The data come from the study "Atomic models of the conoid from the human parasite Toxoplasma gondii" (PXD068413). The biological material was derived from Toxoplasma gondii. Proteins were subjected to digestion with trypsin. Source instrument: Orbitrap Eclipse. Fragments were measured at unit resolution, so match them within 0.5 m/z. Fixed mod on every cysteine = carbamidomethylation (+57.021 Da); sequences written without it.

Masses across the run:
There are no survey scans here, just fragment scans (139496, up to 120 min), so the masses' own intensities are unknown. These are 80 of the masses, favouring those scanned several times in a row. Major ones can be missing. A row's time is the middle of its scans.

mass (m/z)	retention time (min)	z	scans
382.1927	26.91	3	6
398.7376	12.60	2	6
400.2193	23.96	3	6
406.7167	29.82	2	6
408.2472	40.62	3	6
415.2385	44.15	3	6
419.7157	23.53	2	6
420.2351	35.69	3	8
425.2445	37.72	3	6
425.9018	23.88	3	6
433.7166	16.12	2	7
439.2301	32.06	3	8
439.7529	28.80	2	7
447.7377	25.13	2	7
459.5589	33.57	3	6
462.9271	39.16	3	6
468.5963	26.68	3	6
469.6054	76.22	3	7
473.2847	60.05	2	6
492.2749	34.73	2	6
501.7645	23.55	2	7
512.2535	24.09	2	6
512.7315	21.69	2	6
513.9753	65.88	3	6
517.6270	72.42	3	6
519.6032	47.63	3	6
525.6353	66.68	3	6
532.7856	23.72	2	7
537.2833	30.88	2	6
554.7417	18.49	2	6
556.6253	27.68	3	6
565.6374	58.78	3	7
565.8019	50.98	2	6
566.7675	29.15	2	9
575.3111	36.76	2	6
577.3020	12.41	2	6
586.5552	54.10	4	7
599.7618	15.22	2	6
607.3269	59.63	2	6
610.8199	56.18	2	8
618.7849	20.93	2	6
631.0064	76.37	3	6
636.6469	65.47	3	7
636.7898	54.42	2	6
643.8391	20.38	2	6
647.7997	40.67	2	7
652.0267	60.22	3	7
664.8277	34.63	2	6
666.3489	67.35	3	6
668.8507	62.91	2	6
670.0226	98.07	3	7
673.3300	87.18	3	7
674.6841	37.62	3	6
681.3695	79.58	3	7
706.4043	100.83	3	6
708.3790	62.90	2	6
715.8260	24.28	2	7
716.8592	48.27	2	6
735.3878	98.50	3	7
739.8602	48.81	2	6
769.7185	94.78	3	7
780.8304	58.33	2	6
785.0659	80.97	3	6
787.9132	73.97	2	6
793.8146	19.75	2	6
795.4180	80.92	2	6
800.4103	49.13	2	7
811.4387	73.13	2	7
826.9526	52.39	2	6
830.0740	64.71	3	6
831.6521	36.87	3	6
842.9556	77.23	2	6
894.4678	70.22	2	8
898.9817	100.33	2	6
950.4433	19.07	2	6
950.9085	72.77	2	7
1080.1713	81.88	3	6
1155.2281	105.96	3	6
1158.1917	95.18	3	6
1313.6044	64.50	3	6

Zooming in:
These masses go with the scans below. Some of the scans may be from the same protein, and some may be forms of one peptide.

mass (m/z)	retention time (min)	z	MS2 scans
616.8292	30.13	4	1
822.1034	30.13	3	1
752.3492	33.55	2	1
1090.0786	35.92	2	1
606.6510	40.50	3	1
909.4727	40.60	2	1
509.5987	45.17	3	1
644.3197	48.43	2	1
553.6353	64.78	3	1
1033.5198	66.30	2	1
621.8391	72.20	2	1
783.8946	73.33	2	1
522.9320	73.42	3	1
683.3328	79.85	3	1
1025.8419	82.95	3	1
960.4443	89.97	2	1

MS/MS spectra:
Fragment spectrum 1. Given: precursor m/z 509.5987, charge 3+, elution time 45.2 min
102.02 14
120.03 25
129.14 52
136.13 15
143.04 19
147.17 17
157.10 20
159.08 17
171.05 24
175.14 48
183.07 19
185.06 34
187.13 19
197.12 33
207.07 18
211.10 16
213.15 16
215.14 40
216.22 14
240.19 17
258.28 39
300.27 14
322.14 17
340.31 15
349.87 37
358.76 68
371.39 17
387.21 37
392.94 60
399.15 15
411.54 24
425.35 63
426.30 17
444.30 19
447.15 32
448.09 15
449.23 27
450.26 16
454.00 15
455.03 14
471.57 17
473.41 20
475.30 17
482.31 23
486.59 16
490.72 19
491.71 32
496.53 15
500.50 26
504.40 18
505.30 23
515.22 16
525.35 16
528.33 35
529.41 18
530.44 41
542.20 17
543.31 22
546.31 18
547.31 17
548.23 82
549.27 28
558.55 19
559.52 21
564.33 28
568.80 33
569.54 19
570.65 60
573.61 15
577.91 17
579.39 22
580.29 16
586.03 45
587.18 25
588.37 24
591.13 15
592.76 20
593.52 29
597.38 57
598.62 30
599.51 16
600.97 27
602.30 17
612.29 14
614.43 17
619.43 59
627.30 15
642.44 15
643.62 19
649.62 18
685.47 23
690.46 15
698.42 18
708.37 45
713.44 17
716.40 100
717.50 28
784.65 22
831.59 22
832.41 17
Assigned peaks: [(175.14, "y1"), (447.15, "y4"), (548.23, "y5"), (619.43, "y6"), (716.40, "y7"), (358.76, "y7^2"), (570.65, "y11^2"), (713.44, "y14^2"), (159.08, "b2"), (258.28, "b3"), (387.21, "b4"), (597.38, "b6"), (157.10, "y1-H2O"), (602.30, "y6-NH3"), (240.19, "b3-H2O"), (549.27, "y5 isotope"), (717.50, "y7 isotope")]
Sequences that fit:
1. TGVEPLVDPATNSAR - 99%

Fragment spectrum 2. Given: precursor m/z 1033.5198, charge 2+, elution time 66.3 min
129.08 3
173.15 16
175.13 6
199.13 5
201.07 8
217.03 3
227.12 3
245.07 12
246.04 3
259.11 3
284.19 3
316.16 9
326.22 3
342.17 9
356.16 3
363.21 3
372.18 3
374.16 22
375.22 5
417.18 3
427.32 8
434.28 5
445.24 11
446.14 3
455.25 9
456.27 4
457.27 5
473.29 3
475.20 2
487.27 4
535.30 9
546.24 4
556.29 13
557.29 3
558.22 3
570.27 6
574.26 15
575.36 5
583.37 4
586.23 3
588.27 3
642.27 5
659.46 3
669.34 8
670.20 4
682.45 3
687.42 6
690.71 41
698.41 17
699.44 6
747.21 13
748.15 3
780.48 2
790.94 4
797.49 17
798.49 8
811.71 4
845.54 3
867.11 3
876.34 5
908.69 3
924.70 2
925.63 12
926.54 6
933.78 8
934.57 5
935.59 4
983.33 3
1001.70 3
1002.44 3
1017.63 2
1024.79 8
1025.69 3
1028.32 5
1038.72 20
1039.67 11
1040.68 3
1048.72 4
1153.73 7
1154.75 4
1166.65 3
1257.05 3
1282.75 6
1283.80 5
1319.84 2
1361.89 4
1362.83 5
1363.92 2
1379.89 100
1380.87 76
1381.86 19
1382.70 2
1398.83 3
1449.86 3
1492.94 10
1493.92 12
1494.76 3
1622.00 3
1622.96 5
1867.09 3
Assigned peaks: [(175.13, "y1"), (363.21, "y3"), (434.28, "y4"), (535.30, "y5"), (698.41, "y6"), (797.49, "y7"), (925.63, "y8"), (1038.72, "y9"), (1153.73, "y10"), (1282.75, "y11"), (1379.89, "y12"), (690.71, "y12^2"), (1492.94, "y13"), (747.21, "y13^2"), (1622.00, "y14"), (201.07, "b2"), (316.16, "b3"), (445.24, "b4"), (574.26, "b5"), (687.42, "b6"), (259.11, "y2-NH3"), (780.48, "y7-NH3"), (1362.83, "y12-NH3"), (427.32, "b4-H2O"), (556.29, "b5-H2O"), (669.34, "b6-H2O"), (173.15, "a2"), (546.24, "a5"), (659.46, "a6"), (446.14, "b4 isotope"), (575.36, "b5 isotope"), (670.20, "b6-H2O isotope"), (699.44, "y6 isotope"), (798.49, "y7 isotope"), (926.54, "y8 isotope"), (1039.67, "y9 isotope"), (1154.75, "y10 isotope"), (1283.80, "y11 isotope"), (1363.92, "y12-NH3 isotope"), (1380.87, "y12 isotope")]
Sequences that fit:
1. TVDEELPEDLKVYTASTR - 99%

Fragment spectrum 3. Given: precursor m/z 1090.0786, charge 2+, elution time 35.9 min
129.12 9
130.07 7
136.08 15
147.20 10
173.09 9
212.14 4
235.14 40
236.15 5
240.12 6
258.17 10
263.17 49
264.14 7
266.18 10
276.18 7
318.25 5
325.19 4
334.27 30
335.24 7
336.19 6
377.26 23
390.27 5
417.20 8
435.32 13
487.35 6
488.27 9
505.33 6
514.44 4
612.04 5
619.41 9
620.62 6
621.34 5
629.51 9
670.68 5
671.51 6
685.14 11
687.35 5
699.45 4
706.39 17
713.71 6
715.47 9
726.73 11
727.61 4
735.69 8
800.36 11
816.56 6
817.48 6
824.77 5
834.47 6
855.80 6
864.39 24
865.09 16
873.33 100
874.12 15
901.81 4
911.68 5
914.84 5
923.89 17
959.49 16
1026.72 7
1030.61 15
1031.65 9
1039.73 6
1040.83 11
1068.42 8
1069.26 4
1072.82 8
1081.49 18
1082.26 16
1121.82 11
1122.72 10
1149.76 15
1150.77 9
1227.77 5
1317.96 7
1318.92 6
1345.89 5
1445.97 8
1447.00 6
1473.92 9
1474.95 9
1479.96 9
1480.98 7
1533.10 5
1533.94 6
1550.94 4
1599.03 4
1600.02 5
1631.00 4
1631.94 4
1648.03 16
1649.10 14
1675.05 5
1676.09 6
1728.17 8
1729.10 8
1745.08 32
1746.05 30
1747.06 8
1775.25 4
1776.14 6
Assigned peaks: [(147.20, "y1"), (276.18, "y2"), (377.26, "y3"), (505.33, "y4"), (619.41, "y5"), (706.39, "y6"), (834.47, "y7"), (1030.61, "y9"), (1479.96, "y13"), (1550.94, "y14"), (1648.03, "y15"), (824.77, "y15^2"), (1745.08, "y16"), (873.33, "y16^2"), (923.89, "y17^2"), (1040.83, "y19^2"), (263.17, "b2"), (334.27, "b3"), (435.32, "b4"), (629.51, "b6"), (1149.76, "b11"), (1345.89, "b13"), (1473.92, "b14"), (1675.05, "b16"), (129.12, "y1-H2O"), (258.17, "y2-H2O"), (487.35, "y4-H2O"), (488.27, "y4-NH3"), (816.56, "y7-H2O"), (1533.94, "y14-NH3"), (1631.00, "y15-NH3"), (417.20, "b4-H2O"), (514.44, "b5-H2O"), (235.14, "a2"), (1445.97, "a14"), (1081.49, "precursor-H2O^2"), (136.08, "imm Y"), (1031.65, "y9 isotope"), (1150.77, "b11 isotope"), (1474.95, "b14 isotope"), (1480.98, "y13 isotope"), (1631.94, "y15-NH3 isotope"), (1649.10, "y15 isotope"), (1676.09, "b16 isotope"), (1746.05, "y16 isotope")]
Sequences that fit:
1. VYATPPAPRPVPVQSNQTEK - 99%

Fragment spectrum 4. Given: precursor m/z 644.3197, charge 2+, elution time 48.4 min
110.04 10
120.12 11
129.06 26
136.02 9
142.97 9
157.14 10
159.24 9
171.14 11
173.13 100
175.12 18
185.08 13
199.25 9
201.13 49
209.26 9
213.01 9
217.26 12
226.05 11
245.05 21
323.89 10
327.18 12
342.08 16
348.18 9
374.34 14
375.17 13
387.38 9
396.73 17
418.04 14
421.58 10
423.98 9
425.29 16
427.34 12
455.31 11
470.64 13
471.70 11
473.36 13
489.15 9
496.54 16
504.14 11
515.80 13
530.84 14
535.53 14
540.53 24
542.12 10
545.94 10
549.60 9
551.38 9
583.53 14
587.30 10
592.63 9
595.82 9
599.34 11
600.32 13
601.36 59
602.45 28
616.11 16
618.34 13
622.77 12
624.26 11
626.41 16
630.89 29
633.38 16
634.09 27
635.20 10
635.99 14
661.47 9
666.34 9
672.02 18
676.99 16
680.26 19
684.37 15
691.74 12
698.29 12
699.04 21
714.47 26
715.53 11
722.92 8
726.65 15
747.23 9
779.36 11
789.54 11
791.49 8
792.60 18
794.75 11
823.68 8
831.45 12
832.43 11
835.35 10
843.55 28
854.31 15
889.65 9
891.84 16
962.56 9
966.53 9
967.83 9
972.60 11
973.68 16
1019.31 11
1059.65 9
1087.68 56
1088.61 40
Relative to scan 2, the neutral mass is about 778.40 Da lighter. Recurring here: scan 2's b2. Moved by the same mass: that scan's y12 to 601.36 (y5 here), y13 to 714.47 (y6 here), y14 to 843.55 (y7 here).
Assigned peaks: [(601.36, "y5"), (714.47, "y6"), (843.55, "y7"), (972.60, "y8"), (1087.68, "y9"), (201.13, "b2"), (173.13, "a2"), (602.45, "y5 isotope"), (715.53, "y6 isotope"), (1088.61, "y9 isotope")]
Sequences that fit:
1. TVDEELPEDLK - 99%

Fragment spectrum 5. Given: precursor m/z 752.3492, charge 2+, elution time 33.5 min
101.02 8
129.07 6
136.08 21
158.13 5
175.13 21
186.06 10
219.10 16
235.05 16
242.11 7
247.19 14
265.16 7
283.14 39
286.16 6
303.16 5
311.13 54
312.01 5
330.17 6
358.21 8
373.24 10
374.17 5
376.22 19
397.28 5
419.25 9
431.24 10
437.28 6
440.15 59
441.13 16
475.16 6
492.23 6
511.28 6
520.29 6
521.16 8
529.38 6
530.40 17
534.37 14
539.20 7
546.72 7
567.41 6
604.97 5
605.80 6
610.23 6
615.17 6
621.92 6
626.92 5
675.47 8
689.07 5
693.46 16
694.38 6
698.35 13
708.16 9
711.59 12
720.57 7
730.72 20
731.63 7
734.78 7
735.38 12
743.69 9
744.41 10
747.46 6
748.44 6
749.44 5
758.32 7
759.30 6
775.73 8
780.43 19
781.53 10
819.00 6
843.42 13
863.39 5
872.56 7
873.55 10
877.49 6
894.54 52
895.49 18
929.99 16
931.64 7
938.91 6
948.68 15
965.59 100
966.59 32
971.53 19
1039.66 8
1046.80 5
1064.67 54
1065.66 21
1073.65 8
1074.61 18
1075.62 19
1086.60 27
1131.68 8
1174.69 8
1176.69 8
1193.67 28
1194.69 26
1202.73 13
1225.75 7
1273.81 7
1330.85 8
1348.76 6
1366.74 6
Assigned peaks: [(175.13, "y1"), (303.16, "y2"), (431.24, "y3"), (530.40, "y4"), (693.46, "y5"), (780.43, "y6"), (894.54, "y7"), (965.59, "y8"), (1064.67, "y9"), (1193.67, "y10"), (311.13, "b2"), (440.15, "b3"), (539.20, "b4"), (610.23, "b5"), (1073.65, "b9"), (158.13, "y1-NH3"), (286.16, "y2-NH3"), (675.47, "y5-H2O"), (877.49, "y7-NH3"), (1176.69, "y10-NH3"), (283.14, "a2"), (511.28, "a4"), (743.69, "precursor-H2O^2"), (136.08, "imm Y"), (441.13, "b3 isotope"), (694.38, "y5 isotope"), (781.53, "y6 isotope"), (895.49, "y7 isotope"), (966.59, "y8 isotope"), (1065.66, "y9 isotope"), (1194.69, "y10 isotope")]
Sequences that fit:
1. M(ox)YEVANSYVQQR - 99%

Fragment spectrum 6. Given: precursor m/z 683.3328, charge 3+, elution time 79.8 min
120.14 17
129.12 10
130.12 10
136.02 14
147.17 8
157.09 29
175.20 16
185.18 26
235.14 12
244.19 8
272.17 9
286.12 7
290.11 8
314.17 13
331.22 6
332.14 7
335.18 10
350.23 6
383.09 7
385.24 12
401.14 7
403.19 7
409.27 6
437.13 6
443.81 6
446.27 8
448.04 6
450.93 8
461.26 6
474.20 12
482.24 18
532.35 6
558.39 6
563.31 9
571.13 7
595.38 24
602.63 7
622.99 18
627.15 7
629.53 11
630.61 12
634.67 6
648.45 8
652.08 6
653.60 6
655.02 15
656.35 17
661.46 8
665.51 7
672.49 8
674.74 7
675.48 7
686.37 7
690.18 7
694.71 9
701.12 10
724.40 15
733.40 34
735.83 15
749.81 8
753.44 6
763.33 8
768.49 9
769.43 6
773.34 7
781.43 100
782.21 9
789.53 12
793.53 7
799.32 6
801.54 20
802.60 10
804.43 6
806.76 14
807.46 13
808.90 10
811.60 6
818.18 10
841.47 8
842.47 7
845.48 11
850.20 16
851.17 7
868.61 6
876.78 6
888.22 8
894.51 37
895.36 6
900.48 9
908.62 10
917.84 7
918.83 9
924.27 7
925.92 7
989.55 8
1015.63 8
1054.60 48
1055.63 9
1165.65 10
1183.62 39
Assigned peaks: [(147.17, "y1"), (558.39, "y5"), (672.49, "y6"), (801.54, "y7"), (900.48, "y8"), (450.93, "y8^2"), (655.02, "y11^2"), (733.40, "y13^2"), (806.76, "y14^2"), (850.20, "y15^2"), (350.23, "b3"), (437.13, "b4"), (129.12, "y1-H2O"), (130.12, "y1-NH3"), (332.14, "b3-H2O"), (175.20, "a2"), (120.14, "imm F"), (802.60, "y7 isotope")]
Sequences that fit:
1. DSM(ox)SFGVFM(ox)NVENGLLKK - 99%

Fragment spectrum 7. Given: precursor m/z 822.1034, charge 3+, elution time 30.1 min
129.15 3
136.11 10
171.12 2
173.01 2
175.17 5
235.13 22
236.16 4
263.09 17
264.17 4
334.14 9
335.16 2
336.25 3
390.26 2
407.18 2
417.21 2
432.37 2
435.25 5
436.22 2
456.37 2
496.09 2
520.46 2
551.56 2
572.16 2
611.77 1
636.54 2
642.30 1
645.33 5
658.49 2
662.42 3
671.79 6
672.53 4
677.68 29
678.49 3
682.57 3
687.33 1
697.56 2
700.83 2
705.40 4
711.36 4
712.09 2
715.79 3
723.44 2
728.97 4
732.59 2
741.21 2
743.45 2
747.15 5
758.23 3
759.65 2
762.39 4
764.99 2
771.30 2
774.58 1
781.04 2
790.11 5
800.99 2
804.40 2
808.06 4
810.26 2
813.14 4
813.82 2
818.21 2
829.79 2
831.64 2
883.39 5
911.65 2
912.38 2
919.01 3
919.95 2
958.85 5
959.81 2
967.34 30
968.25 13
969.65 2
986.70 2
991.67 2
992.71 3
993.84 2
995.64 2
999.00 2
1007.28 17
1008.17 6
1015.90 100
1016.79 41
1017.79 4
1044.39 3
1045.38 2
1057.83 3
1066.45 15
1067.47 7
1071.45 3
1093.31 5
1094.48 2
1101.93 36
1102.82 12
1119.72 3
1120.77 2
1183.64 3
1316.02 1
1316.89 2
Compared with scan 3, this peptide measures about 285.15 Da heavier. Shared peaks include scan 3's b2, b3 and b4. Moved by the same mass, divided by the ion's charge: scan 3's y1 to 432.37 (y3 here), y3 to 662.42 (y5 here), y15^2 to 967.34 (y17^2 here), y16^2 to 1015.90 (y18^2 here), y17^2 to 1066.45 (y19^2 here).
Assigned peaks: [(175.17, "y1"), (432.37, "y3"), (662.42, "y5"), (967.34, "y17^2"), (1015.90, "y18^2"), (677.68, "y18^3"), (1066.45, "y19^2"), (1101.93, "y20^2"), (263.09, "b2"), (334.14, "b3"), (435.25, "b4"), (235.13, "a2"), (136.11, "imm Y"), (436.22, "b4 isotope")]
Sequences that fit:
1. VYATPPAPRPVPVQSNQTEKER - 99%

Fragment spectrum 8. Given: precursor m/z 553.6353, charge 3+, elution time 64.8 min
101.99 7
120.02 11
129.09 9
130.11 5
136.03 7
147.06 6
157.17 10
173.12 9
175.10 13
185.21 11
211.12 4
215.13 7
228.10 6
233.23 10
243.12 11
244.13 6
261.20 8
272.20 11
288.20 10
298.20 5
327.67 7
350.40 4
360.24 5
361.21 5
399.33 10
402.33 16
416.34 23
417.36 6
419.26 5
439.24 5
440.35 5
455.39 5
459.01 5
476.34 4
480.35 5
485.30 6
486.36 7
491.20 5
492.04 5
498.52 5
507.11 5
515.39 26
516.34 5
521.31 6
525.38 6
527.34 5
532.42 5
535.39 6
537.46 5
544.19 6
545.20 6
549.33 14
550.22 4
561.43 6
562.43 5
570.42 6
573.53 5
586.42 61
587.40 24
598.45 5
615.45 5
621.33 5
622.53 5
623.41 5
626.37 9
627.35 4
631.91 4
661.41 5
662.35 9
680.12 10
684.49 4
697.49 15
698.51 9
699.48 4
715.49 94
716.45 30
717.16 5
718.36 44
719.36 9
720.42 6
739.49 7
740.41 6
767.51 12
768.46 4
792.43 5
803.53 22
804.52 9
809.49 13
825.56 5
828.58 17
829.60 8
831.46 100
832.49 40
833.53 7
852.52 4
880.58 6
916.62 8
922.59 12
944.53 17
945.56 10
Assigned peaks: [(175.10, "y1"), (288.20, "y2"), (416.34, "y3"), (515.39, "y4"), (586.42, "y5"), (715.49, "y6"), (828.58, "y7"), (261.20, "b2"), (661.41, "b5"), (718.36, "b6"), (831.46, "b7"), (944.53, "b8"), (157.17, "y1-H2O"), (697.49, "y6-H2O"), (243.12, "b2-H2O"), (120.02, "a1"), (233.23, "a2"), (399.33, "y3-NH3 or b3-H2O"), (516.34, "y4 isotope"), (587.40, "y5 isotope"), (716.45, "y6 isotope"), (719.36, "b6 isotope"), (829.60, "y7 isotope"), (832.49, "b7 isotope"), (945.56, "b8 isotope")]
Sequences that fit:
1. M(ox)LRDEGLIEAVQLR - 99%

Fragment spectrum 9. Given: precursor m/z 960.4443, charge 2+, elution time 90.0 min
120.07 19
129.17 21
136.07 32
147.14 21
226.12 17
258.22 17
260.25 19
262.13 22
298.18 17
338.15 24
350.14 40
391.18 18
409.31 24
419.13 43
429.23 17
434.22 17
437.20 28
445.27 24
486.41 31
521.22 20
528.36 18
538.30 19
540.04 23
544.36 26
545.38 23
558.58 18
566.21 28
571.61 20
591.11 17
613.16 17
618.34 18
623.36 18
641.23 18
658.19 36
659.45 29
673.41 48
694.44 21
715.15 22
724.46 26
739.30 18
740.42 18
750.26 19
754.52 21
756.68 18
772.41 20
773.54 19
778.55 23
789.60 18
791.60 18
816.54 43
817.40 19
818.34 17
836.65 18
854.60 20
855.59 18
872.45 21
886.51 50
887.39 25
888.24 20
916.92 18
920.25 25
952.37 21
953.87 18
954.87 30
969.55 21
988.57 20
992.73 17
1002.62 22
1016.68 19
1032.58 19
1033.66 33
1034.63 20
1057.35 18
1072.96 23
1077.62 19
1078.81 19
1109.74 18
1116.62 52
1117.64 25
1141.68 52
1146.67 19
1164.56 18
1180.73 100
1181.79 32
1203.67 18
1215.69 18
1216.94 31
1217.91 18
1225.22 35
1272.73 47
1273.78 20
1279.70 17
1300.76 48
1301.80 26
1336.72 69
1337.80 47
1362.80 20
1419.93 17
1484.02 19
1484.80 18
Compared with scan 6, the neutral mass is about 128.10 Da lighter. The peaks in common include that scan's b3, b4 and y1. Moved by the same mass: that scan's y6 to 544.36 (y5 here), y7 to 673.41 (y6 here), y8 to 772.41 (y7 here).
Assigned peaks: [(147.14, "y1"), (260.25, "y2"), (544.36, "y5"), (673.41, "y6"), (772.41, "y7"), (886.51, "y8"), (1033.66, "y9"), (1180.73, "y10"), (1279.70, "y11"), (1336.72, "y12"), (350.14, "b3"), (437.20, "b4"), (641.23, "b6"), (129.17, "y1-H2O"), (754.52, "y7-H2O"), (419.13, "b4-H2O"), (566.21, "b5-H2O"), (120.07, "imm F"), (1034.63, "y9 isotope"), (1181.79, "y10 isotope"), (1337.80, "y12 isotope")]
Sequences that fit:
1. DSM(ox)SFGVFM(ox)NVENGLLK - 99%

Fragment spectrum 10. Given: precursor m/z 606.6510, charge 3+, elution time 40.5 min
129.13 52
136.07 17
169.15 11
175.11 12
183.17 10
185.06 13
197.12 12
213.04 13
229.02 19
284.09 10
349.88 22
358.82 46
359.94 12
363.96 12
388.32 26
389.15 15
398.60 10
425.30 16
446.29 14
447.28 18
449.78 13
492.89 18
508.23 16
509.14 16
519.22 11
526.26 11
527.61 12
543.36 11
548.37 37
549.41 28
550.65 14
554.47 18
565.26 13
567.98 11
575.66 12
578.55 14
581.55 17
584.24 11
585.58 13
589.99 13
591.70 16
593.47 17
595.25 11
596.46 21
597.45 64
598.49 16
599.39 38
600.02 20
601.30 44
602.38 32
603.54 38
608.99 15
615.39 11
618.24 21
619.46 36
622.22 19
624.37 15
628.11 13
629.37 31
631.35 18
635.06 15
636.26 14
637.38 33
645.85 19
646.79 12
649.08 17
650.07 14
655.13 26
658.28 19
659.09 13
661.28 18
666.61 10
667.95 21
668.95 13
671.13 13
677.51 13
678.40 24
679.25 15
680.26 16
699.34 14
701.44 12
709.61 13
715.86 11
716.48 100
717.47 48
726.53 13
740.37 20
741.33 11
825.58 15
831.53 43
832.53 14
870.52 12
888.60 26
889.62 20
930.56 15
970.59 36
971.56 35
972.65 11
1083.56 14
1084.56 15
Against scan 1, this peptide measures about 291.16 Da heavier. The peaks in common include that scan's y4, y5, y6, y7 and y7^2. Moved by the same mass: scan 1's b4 to 678.40 (b6 here), b6 to 888.60 (b8 here).
Assigned peaks: [(447.28, "y4"), (548.37, "y5"), (619.46, "y6"), (716.48, "y7"), (358.82, "y7^2"), (831.53, "y8"), (930.56, "y9"), (678.40, "b6"), (388.32, "b7^2"), (888.60, "b8"), (717.47, "y7 isotope"), (832.53, "y8 isotope")]
Sequences that fit:
1. YKTGVEPLVDPATNSAR - 98%

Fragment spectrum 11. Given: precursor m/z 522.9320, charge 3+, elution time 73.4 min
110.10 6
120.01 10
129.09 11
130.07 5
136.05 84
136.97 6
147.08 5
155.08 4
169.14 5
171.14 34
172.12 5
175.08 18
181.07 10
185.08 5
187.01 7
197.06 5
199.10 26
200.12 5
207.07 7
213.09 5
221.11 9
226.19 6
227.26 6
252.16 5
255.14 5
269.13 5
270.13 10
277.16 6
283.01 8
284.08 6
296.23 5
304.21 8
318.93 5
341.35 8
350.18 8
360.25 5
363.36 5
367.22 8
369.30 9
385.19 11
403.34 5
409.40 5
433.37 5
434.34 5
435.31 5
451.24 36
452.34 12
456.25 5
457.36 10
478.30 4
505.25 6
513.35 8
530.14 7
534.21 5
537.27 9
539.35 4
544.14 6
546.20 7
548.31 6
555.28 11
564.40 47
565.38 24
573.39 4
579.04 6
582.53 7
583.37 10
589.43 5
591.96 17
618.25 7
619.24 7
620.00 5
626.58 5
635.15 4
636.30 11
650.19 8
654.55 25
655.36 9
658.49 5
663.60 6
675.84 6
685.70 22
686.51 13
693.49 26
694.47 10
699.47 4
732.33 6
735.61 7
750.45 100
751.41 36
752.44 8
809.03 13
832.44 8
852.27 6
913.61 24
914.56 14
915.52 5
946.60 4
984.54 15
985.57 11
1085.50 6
Assigned peaks: [(175.08, "y1"), (304.21, "y2"), (451.24, "y3"), (564.40, "y4"), (283.01, "y4^2"), (693.49, "y5"), (750.45, "y6"), (913.61, "y7"), (457.36, "y7^2"), (984.54, "y8"), (1085.50, "y9"), (591.96, "y10^2"), (199.10, "b2"), (270.13, "b3"), (385.19, "b4"), (583.37, "b6"), (654.55, "b7"), (181.07, "b2-H2O"), (636.30, "b7-H2O"), (171.14, "a2"), (555.28, "a6"), (120.01, "imm F"), (136.05, "imm Y"), (452.34, "y3 isotope"), (655.36, "b7 isotope"), (694.47, "y5 isotope"), (751.41, "y6 isotope"), (914.56, "y7 isotope"), (985.57, "y8 isotope")]
Sequences that fit:
1. VVADPTAYGEIFER - 99%

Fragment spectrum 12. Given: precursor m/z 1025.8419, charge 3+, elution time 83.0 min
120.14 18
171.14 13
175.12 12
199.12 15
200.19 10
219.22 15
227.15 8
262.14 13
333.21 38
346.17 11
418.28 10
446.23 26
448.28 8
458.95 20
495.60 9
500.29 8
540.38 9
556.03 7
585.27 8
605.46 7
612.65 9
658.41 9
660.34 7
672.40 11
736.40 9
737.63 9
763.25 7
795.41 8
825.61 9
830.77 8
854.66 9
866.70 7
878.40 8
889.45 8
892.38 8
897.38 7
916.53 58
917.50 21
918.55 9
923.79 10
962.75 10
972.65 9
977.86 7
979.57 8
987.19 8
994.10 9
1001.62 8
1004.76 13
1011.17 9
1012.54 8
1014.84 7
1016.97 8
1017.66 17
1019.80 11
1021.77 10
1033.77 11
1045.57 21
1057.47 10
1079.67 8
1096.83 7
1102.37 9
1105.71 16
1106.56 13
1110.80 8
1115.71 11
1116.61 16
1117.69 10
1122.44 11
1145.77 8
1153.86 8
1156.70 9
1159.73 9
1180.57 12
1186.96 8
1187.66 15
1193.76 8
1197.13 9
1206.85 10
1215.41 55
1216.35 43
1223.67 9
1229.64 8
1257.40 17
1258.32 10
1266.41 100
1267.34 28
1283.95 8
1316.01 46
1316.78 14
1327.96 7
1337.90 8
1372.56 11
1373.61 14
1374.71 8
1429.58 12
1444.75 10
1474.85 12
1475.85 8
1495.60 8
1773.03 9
Assigned peaks: [(175.12, "y1"), (448.28, "y3"), (585.27, "y4"), (672.40, "y5"), (916.53, "y7"), (458.95, "y7^2"), (1045.57, "y8"), (1116.61, "y9"), (1229.64, "y10"), (1373.61, "y12"), (1474.85, "y13"), (1773.03, "y16"), (1033.77, "y19^2"), (1105.71, "y21^2"), (1215.41, "y23^2"), (1266.41, "y24^2"), (1316.01, "y25^2"), (1372.56, "y26^2"), (1429.58, "y27^2"), (219.22, "b2"), (333.21, "b3"), (446.23, "b4"), (866.70, "b8"), (1096.83, "y21-H2O^2"), (1206.85, "y23-H2O^2"), (1193.76, "b24-H2O^2"), (418.28, "a4"), (120.14, "imm F"), (917.50, "y7 isotope"), (1117.69, "y9 isotope"), (1374.71, "y12 isotope"), (1475.85, "y13 isotope")]
Sequences that fit:
1. AFNLVTGYGSGHVGQITGSIAEPFSHSWR - 99%

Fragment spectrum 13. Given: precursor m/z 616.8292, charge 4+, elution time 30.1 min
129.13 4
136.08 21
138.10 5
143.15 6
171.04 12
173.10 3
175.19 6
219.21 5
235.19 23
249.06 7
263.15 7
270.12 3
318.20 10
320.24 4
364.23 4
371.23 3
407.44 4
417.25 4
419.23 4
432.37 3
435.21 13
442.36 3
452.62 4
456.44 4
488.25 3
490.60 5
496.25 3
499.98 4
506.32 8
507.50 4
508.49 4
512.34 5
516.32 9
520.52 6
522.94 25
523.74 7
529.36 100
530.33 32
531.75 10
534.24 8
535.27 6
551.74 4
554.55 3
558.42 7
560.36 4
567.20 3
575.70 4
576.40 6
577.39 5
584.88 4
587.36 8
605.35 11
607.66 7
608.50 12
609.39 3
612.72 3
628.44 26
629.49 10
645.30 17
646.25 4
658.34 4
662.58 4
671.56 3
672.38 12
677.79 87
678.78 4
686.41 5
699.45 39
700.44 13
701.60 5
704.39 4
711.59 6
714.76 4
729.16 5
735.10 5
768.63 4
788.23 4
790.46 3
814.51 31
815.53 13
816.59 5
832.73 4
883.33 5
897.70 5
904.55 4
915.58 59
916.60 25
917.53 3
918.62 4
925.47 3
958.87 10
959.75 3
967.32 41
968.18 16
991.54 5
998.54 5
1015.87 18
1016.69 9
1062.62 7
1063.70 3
Same neutral mass as scan 7, in a different charge state and at about the same time. Shared peaks include scan 7's b2, b4, y1, y3, y17^2, y18^2 and y18^3.
Assigned peaks: [(175.19, "y1"), (432.37, "y3"), (790.46, "y6"), (904.55, "y7"), (991.54, "y8"), (967.32, "y17^2"), (1015.87, "y18^2"), (677.79, "y18^3"), (263.15, "b2"), (435.21, "b4"), (235.19, "a2"), (672.38, "a7"), (645.30, "y17^3 or y5-NH3"), (136.08, "imm Y")]
Sequences that fit:
1. VYATPPAPRPVPVQSNQTEKER - 99%

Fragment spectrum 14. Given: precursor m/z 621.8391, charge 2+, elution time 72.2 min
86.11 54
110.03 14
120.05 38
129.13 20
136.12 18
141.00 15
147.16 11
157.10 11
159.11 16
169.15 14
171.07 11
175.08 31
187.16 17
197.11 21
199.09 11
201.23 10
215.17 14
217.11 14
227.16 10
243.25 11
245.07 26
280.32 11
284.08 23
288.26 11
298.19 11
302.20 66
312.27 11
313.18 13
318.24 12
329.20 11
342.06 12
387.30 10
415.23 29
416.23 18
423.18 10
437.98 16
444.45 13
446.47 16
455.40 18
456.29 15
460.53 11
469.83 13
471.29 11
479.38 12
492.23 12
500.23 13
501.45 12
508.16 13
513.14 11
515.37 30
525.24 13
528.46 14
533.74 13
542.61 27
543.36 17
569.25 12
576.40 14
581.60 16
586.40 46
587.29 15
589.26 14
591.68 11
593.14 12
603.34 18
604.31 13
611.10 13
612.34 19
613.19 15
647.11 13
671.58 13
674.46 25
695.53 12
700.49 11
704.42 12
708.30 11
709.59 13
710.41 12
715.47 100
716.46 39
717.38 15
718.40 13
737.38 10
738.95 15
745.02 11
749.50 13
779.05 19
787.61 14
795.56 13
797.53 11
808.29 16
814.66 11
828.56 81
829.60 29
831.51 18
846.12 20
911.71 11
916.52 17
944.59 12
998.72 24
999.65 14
Relative to scan 8, the neutral mass is about 416.22 Da lighter. Shared peaks include that scan's y1, y2, y4, y5, y6 and y7. Moved by the same mass: that scan's b5 to 245.07 (b2 here), b6 to 302.20 (b3 here), b7 to 415.23 (b4 here).
Assigned peaks: [(175.08, "y1"), (288.26, "y2"), (515.37, "y4"), (586.40, "y5"), (715.47, "y6"), (828.56, "y7"), (998.72, "y9"), (245.07, "b2"), (302.20, "b3"), (415.23, "b4"), (157.10, "y1-H2O"), (227.16, "b2-H2O"), (284.08, "b3-H2O"), (217.11, "a2"), (86.11, "imm L/I"), (587.29, "y5 isotope"), (716.46, "y6 isotope"), (829.60, "y7 isotope"), (999.65, "y9 isotope")]
Sequences that fit:
1. DEGLIEAVQLR - 99%

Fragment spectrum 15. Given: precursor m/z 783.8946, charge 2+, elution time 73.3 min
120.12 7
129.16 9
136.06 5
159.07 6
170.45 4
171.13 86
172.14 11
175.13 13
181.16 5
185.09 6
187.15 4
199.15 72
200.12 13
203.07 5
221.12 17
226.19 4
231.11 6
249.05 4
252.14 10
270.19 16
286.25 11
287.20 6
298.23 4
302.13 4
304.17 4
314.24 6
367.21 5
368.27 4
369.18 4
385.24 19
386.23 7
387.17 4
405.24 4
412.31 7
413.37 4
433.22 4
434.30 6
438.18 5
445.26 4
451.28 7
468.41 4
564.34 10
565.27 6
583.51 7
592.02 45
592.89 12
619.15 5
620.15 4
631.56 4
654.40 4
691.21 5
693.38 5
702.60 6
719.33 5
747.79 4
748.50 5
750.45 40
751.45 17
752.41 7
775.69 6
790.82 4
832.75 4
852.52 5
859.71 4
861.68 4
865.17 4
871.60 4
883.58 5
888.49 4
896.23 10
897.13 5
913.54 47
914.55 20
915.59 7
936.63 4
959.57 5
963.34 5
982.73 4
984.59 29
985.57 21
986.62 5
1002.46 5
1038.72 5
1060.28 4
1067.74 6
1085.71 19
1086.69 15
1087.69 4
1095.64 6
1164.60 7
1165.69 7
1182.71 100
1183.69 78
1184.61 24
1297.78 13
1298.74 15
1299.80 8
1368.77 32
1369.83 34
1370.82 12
The same neutral mass as scan 11, in a different charge state and at about the same time. Shared peaks include scan 11's y3, y4, y5, y6, y7, y8, y9 and y10^2.
Assigned peaks: [(175.13, "y1"), (304.17, "y2"), (451.28, "y3"), (564.34, "y4"), (693.38, "y5"), (750.45, "y6"), (913.54, "y7"), (984.59, "y8"), (1085.71, "y9"), (1182.71, "y10"), (592.02, "y10^2"), (1297.78, "y11"), (1368.77, "y12"), (199.15, "b2"), (270.19, "b3"), (385.24, "b4"), (583.51, "b6"), (654.40, "b7"), (286.25, "y2-H2O"), (433.22, "y3-H2O"), (434.30, "y3-NH3"), (1067.74, "y9-H2O"), (1164.60, "y10-H2O"), (1165.69, "y10-NH3"), (181.16, "b2-H2O"), (252.14, "b3-H2O"), (367.21, "b4-H2O"), (171.13, "a2"), (120.12, "imm F"), (136.06, "imm Y"), (386.23, "b4 isotope"), (751.45, "y6 isotope"), (914.55, "y7 isotope"), (1086.69, "y9 isotope"), (1183.69, "y10 isotope"), (1369.83, "y12 isotope")]
Sequences that fit:
1. VVADPTAYGEIFER - 99%

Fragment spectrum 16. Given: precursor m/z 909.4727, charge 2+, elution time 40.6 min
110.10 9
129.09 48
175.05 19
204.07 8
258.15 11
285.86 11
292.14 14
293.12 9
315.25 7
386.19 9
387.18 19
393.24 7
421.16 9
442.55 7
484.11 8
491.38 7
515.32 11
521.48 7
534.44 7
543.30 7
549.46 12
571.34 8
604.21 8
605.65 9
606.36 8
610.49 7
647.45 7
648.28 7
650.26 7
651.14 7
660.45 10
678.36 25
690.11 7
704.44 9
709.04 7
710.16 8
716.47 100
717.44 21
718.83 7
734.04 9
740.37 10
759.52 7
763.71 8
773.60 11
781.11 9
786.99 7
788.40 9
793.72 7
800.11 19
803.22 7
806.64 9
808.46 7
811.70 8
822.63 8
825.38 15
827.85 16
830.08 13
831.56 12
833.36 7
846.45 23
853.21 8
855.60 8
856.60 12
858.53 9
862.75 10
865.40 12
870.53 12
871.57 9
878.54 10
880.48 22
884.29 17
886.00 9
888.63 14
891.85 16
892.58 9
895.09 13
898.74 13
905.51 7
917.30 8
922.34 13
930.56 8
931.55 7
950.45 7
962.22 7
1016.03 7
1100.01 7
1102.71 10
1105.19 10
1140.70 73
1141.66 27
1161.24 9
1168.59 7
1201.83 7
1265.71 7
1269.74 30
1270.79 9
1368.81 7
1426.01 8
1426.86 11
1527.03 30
The same neutral mass as scan 10, at another charge and at about the same time. Shared peaks include that scan's b6, b8, y7, y8 and y9.
Assigned peaks: [(175.05, "y1"), (716.47, "y7"), (831.56, "y8"), (930.56, "y9"), (1140.70, "y11"), (1269.74, "y12"), (1368.81, "y13"), (1426.01, "y14"), (1527.03, "y15"), (292.14, "b2"), (393.24, "b3"), (549.46, "b5"), (678.36, "b6"), (888.63, "b8"), (1102.71, "b10"), (315.25, "y3-H2O"), (660.45, "b6-H2O"), (870.53, "b8-H2O"), (521.48, "a5"), (717.44, "y7 isotope"), (1141.66, "y11 isotope")]
Sequences that fit:
1. YKTGVEPLVDPATNSAR - 99%

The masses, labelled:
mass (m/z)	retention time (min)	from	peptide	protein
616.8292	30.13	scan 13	VYATPPAPRPVPVQSNQTEKER	RON2
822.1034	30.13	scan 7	VYATPPAPRPVPVQSNQTEKER	RON2
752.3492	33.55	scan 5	M(ox)YEVANSYVQQR	RON2
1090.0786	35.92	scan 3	VYATPPAPRPVPVQSNQTEK	RON2
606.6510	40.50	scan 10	YKTGVEPLVDPATNSAR	RON2
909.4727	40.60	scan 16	YKTGVEPLVDPATNSAR	RON2
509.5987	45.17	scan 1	TGVEPLVDPATNSAR	RON2
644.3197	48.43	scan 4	TVDEELPEDLK	RON2
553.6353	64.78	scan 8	M(ox)LRDEGLIEAVQLR	RON2
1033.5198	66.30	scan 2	TVDEELPEDLKVYTASTR	RON2
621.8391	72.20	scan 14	DEGLIEAVQLR	RON2
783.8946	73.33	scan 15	VVADPTAYGEIFER	RON2
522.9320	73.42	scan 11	VVADPTAYGEIFER	RON2
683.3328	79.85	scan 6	DSM(ox)SFGVFM(ox)NVENGLLKK	RON2
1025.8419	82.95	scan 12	AFNLVTGYGSGHVGQITGSIAEPFSHSWR	RON2
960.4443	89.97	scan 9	DSM(ox)SFGVFM(ox)NVENGLLK	RON2

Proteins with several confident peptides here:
- Scans 1, 2, 3, 4, 5, 6, 7, 8, 9, 10, 11, 12, 13, 14, 15 and 16: 13 peptides of Rhoptry neck protein 2 (RON2, B6KV60). These scans cover residues 78-95, 171-184, 222-233, 291-312, 515-531, 571-599, 605-618 and 645-662 of its 1479 residues.